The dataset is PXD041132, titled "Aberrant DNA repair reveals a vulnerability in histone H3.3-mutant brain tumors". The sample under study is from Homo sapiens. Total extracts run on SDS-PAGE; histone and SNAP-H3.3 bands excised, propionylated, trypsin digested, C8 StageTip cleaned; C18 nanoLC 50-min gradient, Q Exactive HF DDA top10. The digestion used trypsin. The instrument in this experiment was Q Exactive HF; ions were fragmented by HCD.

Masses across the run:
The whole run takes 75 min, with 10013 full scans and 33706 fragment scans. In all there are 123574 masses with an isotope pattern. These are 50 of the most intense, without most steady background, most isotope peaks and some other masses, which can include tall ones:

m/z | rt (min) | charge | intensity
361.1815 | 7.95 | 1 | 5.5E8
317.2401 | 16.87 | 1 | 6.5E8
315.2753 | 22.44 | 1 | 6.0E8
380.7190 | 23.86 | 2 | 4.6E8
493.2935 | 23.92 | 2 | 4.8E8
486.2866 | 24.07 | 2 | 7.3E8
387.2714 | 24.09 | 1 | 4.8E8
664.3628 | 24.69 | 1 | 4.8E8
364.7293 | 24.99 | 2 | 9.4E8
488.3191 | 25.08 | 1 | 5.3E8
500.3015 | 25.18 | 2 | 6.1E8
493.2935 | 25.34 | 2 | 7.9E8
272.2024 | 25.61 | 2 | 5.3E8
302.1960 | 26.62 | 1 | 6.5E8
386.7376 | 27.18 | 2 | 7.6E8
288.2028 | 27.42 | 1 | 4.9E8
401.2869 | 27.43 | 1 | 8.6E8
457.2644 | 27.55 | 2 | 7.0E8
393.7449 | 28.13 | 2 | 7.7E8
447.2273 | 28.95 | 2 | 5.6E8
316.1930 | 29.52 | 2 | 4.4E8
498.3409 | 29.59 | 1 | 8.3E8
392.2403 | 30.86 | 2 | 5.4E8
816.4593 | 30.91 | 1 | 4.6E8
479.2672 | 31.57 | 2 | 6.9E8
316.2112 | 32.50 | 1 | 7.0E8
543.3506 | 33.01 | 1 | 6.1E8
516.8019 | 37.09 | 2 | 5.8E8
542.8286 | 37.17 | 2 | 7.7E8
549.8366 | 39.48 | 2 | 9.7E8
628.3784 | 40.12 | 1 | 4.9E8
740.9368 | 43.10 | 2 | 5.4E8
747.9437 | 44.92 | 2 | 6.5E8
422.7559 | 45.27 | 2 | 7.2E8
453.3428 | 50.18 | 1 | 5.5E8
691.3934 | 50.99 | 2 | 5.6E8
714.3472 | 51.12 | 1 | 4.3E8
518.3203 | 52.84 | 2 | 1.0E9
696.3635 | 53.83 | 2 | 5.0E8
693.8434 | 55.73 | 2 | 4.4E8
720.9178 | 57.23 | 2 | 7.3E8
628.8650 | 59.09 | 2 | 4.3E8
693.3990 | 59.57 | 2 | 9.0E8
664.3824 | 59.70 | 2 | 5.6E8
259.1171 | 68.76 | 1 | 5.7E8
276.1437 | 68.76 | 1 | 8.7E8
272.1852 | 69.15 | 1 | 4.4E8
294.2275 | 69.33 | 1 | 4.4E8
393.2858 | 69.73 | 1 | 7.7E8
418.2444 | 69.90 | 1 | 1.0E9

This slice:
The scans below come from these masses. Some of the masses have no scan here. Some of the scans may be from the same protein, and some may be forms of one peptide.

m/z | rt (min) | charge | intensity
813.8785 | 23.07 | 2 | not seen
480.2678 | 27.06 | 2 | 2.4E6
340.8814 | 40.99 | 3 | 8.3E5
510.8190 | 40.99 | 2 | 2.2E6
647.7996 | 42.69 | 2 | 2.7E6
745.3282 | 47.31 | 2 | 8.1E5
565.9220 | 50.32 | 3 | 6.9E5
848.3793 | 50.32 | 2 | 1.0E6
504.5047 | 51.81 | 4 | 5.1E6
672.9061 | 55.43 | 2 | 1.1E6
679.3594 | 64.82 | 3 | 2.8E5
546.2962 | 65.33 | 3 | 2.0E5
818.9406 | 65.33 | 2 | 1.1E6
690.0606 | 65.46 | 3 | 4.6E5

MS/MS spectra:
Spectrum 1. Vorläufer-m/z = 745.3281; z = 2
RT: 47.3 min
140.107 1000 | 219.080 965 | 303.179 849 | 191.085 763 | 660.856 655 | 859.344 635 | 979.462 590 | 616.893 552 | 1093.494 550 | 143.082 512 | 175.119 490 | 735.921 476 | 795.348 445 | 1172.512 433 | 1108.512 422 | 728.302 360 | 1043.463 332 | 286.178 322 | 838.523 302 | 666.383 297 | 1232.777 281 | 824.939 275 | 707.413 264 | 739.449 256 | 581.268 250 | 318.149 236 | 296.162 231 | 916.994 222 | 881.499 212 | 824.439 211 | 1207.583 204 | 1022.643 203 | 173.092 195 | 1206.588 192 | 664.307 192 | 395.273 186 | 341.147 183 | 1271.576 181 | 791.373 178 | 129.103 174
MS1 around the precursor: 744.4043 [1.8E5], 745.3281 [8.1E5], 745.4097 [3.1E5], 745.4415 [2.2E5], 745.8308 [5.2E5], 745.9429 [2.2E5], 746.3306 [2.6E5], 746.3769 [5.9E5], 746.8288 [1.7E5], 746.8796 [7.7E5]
Fragment annotation: b2 (219.080), y2 (303.179), a2 (191.085), y6 (859.344), y7-CH4SO (979.462), y1 (175.119), y6-CH4SO (795.348), y8 (1172.512), y8-CH4SO (1108.512), y5 (728.302), y7 (1043.463), y4 (581.268), b3 (318.149), y9-CH4SO (1207.583), y5-CH4SO (664.307), y9 (1271.576)
Peptide matches:
1) SMVEK(+56.03)MM(+15.99)YDQR	probable

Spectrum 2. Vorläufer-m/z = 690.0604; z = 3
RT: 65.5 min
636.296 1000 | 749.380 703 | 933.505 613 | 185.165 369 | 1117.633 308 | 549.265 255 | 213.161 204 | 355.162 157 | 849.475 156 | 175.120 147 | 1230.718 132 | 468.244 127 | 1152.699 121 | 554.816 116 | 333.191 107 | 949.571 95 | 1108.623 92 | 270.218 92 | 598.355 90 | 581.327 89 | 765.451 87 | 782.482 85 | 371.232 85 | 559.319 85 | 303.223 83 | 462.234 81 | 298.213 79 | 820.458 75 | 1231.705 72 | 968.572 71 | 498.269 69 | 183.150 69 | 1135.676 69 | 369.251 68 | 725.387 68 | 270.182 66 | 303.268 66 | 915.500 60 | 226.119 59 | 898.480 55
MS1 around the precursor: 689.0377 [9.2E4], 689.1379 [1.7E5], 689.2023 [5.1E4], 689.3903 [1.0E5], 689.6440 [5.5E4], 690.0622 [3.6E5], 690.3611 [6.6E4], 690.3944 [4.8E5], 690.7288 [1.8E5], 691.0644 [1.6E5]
Fragment annotation: y6 (636.296), y7 (749.380), y8 (933.505), a2 (185.165), y9 (1117.633), y5 (549.265), b2 (213.161), internal PGAE (355.162), y15^2 (849.475), y1 (175.120), y10 (1230.718), internal PGAEL (468.244), y3 (333.191), internal LK(+56.03)-CO (270.218), b4 (371.232), y9^2 (559.319), y4 (462.234), internal LK(+56.03) (298.213), b9-H2O (820.458), b11 (1135.676), internal K(+56.03)K(+56.03) (369.251), b8 (725.387), b3 (270.182), y8-H2O (915.500), internal PGA (226.119)
Peptide matches:
1) LVGTPGAELLK(+56.03)K(+56.03)ISSESAR	probable

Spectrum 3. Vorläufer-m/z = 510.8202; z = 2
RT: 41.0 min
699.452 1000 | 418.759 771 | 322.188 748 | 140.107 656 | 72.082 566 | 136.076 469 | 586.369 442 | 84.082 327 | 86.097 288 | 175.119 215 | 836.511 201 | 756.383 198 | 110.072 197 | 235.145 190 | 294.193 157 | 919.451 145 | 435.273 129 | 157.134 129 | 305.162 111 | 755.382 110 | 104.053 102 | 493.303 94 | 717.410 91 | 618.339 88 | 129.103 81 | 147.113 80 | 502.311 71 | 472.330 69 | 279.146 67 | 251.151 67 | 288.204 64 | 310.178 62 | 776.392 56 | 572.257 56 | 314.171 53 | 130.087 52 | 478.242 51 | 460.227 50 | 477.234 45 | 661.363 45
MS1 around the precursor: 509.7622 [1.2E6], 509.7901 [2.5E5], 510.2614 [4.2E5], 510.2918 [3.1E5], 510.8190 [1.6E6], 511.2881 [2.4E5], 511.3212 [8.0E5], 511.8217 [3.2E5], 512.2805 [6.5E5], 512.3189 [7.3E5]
Fragment annotation: y5 (699.452), y6^2 (418.759), b2 (322.188), y4 (586.369), immonium L/I (86.097), y1 (175.119), y6 (836.511), immonium H (110.072), a2 (294.193), b3 (435.273), a1 (157.134), b2-NH3 (305.162), parent-NH3^2 (502.311), y3 (472.330), internal HL (251.151), y2 (288.204)
Peptide matches:
1) K(+56.03)HLNK(+56.03)LR	probable
2) (+56.03)-KHLNK(+56.03)LR	outside chance
The fragments leave the site open.

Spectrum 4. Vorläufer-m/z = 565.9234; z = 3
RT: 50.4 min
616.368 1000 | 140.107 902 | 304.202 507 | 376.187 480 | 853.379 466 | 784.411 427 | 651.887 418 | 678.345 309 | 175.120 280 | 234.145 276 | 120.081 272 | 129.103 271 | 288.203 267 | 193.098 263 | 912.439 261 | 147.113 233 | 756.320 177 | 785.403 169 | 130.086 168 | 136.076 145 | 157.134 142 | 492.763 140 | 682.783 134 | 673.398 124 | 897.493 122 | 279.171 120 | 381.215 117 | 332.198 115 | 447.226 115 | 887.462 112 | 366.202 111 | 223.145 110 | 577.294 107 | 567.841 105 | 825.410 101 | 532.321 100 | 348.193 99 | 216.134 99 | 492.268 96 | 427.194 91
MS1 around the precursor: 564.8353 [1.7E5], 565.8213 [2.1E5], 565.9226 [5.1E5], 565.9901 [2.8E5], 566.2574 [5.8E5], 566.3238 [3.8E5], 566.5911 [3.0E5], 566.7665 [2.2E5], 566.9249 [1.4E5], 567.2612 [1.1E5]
Fragment annotation: a2 (304.202), y7 (853.379), y2 (234.145), immonium F (120.081), y1-H2O (129.103), y1 (147.113), y6 (756.320), y1-NH3 (130.086), a1 (157.134), y11^2 (682.783), y3 (381.215), b2 (332.198), y2-H2O (216.134), y7^2 (427.194)
Peptide matches:
1) K(+56.03)FMDQHPEMDFSK	probable

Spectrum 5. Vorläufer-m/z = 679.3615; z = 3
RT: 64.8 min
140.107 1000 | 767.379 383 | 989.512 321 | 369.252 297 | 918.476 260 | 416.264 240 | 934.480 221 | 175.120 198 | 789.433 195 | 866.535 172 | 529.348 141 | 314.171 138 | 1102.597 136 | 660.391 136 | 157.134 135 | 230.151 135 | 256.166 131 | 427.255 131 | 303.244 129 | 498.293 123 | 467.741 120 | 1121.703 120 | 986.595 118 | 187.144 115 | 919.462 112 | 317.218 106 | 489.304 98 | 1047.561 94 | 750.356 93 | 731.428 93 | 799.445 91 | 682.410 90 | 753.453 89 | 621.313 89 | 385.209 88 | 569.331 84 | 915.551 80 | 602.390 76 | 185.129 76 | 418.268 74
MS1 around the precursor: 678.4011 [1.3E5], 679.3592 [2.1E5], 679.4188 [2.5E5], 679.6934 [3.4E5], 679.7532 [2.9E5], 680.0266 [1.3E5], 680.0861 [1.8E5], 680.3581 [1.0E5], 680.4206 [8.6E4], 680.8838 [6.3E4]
Fragment annotation: y9 (989.512), internal K(+56.03)LA (369.252), y8 (918.476), y4 (416.264), b7 (934.480), y1 (175.120), y7 (789.433), y5 (529.348), internal LAE (314.171), y10 (1102.597), y6 (660.391), internal EK(+56.03)L (427.255), internal EK(+56.03)LA (498.293), b7^2 (467.741), b8 (1047.561), b6 (750.356), b5 (621.313)
Peptide matches:
1) HQNLQEK(+56.03)LAEEMLGLAR	probable

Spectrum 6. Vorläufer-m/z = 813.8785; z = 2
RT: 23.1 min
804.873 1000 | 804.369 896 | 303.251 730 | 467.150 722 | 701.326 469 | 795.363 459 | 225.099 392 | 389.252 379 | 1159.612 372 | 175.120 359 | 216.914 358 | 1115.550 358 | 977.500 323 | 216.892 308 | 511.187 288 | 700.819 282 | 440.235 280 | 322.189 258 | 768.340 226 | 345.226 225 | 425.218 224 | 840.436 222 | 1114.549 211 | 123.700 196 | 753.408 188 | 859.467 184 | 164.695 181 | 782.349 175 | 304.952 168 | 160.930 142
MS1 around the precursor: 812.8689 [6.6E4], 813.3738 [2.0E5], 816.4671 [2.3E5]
Fragment annotation: parent-NH3^2+i (804.873), parent-NH3^2 (804.369), y11^2+i (701.326), b2 (225.099), y1 (175.120), y8+i (1115.550), y7 (977.500), b5 (511.187), y11^2 (700.819), y3 (440.235), y6 (840.436), y8 (1114.549), y5 (753.408)
Peptide matches:
1) SHGNDHHSK(+56.03)EHQR as its M+2 isotope	probable

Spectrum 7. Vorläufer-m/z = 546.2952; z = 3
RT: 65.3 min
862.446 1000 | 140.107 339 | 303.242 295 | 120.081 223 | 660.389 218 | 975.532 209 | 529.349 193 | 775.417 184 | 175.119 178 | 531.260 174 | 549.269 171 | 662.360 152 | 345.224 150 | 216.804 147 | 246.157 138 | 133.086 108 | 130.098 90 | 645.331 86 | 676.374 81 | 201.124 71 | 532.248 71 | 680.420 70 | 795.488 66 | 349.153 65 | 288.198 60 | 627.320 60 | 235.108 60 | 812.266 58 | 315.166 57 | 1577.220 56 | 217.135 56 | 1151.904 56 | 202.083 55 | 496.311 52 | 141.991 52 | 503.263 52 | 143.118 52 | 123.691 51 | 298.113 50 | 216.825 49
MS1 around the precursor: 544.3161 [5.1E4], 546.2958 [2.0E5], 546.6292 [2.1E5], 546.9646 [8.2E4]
Fragment annotation: y7 (862.446), immonium F (120.081), y5 (660.389), y8 (975.532), y4 (529.349), y6 (775.417), y1 (175.119), b5-H2O (531.260), b5 (549.269), b6 (662.360), y3 (345.224), y2 (246.157), b6-NH3 (645.331), b2 (201.124), b5-NH3 (532.248), internal FSN (349.153), internal SF (235.108), internal SNI (315.166), internal SN (202.083)
Peptide matches:
1) ISFSNIISDMK(+56.03)VAR	probable

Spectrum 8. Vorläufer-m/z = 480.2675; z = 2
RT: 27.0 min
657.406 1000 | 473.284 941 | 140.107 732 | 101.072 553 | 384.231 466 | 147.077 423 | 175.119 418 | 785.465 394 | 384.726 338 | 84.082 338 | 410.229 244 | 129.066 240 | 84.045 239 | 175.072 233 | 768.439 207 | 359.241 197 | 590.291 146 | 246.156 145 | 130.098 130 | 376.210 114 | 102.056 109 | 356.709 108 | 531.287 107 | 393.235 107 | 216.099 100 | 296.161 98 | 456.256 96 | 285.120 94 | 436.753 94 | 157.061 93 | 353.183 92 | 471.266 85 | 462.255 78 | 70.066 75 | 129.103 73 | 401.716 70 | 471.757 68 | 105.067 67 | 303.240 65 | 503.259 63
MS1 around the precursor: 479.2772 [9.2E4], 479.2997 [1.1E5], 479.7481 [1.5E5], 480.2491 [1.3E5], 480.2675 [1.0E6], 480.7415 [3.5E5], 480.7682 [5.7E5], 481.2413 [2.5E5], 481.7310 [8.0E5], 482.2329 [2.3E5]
Fragment annotation: y4 (657.406), y3 (473.284), immonium Q (101.072), a2 (147.077), y1 (175.119), y5 (785.465), y5-NH3^2 (384.726), immonium Q-NH3 (84.045), b2 (175.072), y5-NH3 (768.439), y2 (359.241), y5^2 (393.235), internal SQ (216.099), y3-NH3 (456.256), b3-H2O (285.120), y6^2 (436.753), b2-H2O (157.061), parent-H2O^2 (471.266), parent-NH3^2 (471.757)
Peptide matches:
1) SSQK(+56.03)NK(+56.03)R	probable

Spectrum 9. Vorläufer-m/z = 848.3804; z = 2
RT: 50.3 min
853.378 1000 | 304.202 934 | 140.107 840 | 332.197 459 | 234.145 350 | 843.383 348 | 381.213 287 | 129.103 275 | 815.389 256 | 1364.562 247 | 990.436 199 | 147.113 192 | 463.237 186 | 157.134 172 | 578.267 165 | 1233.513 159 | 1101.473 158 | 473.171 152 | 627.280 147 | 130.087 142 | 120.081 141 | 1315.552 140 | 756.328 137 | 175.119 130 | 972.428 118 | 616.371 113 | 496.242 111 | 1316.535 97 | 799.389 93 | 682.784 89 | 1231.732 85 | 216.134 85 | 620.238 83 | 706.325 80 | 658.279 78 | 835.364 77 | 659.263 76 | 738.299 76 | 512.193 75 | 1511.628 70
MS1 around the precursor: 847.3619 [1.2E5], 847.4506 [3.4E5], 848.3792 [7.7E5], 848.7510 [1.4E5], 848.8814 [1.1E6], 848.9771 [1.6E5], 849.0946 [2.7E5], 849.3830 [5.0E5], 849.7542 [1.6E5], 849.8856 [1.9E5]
Same neutral mass as scan 4, in a different charge state and at about the same time. The peaks in common include that scan's b2, y1, y2, y3, y6, y7 and y11^2.
Fragment annotation: y7 (853.378), a2 (304.202), b2 (332.197), y2 (234.145), b6 (843.383), y3 (381.213), y1-H2O (129.103), a6 (815.389), y11 (1364.562), y8 (990.436), y1 (147.113), b3 (463.237), a1 (157.134), b4 (578.267), y10 (1233.513), y9-NH3 (1101.473), internal PEMD (473.171), y5 (627.280), y1-NH3 (130.087), immonium F (120.081), b10 (1315.552), y6 (756.328), y8-H2O (972.428), y4 (496.242), y11^2 (682.784), y2-H2O (216.134), internal PEMDF (620.238), b5 (706.325), b10^2 (658.279), y7-H2O (835.364), internal MDQH (512.193), y12 (1511.628)
Peptide matches:
1) K(+56.03)FMDQHPEMDFSK	favoured
2) (+56.03)-KFMDQHPEMDFSK	outside chance
The fragments leave the site open.

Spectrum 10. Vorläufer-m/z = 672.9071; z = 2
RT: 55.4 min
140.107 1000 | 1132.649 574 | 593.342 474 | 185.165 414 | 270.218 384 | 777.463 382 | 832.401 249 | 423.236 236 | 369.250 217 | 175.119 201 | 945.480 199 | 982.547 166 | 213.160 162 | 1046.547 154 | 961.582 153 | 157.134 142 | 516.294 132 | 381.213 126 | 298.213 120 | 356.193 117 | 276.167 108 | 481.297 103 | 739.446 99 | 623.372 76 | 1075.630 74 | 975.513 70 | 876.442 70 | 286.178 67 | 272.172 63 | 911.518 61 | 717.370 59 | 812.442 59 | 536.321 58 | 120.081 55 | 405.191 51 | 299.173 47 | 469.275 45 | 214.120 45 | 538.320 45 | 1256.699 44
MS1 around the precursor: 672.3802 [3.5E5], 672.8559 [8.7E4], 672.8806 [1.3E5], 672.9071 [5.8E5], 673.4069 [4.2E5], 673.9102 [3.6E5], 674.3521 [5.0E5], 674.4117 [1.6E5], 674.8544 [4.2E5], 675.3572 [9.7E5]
Fragment annotation: y9 (1132.649), y5 (593.342), a2 (185.165), y6 (777.463), y3 (423.236), internal K(+56.03)K(+56.03) (369.250), y1 (175.119), b2 (213.160), y7 (961.582), internal GNK(+56.03) (356.193), y2 (276.167), y7^2 (481.297), y10^2 (623.372), y8 (1075.630), y4 (536.321), immonium F (120.081), internal NK(+56.03) (299.173), internal LGNK(+56.03) (469.275), y8^2 (538.320)
Peptide matches:
1) VLGNK(+56.03)K(+56.03)GIFTR	probable

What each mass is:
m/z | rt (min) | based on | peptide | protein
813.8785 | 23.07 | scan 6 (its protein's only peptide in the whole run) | SHGNDHHSK(+56.03)EHQR as its M+2 isotope | AFF4 (rests on one peptide)
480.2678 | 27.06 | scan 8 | SSQK(+56.03)NK(+56.03)R | PCID2
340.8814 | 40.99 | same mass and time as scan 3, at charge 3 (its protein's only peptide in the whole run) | K(+56.03)HLNK(+56.03)LR (site uncertain) | FAR1 (rests on one peptide)
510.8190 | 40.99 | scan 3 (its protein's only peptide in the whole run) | K(+56.03)HLNK(+56.03)LR (site uncertain) | FAR1 (rests on one peptide)
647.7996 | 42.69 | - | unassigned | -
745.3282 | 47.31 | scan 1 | SMVEK(+56.03)MM(+15.99)YDQR | NUDC
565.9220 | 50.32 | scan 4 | K(+56.03)FMDQHPEMDFSK | NUDC
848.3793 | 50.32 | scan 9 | K(+56.03)FMDQHPEMDFSK (site uncertain) | NUDC
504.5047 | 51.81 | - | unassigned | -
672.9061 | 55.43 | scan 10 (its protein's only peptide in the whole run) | VLGNK(+56.03)K(+56.03)GIFTR | GUSB (rests on one peptide)
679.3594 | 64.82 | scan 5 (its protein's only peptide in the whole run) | HQNLQEK(+56.03)LAEEMLGLAR | USE1 (rests on one peptide)
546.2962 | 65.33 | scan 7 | ISFSNIISDMK(+56.03)VAR | MRPS31
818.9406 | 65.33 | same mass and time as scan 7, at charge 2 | ISFSNIISDMK(+56.03)VAR | MRPS31
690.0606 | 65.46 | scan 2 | LVGTPGAELLK(+56.03)K(+56.03)ISSESAR | MAPK14

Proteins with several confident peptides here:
- Scans 1, 4 and 9: 2 peptides of Nuclear migration protein nudC (NUDC, Q9Y266). These scans cover residues 285-295 and 315-327 of its 331 residues.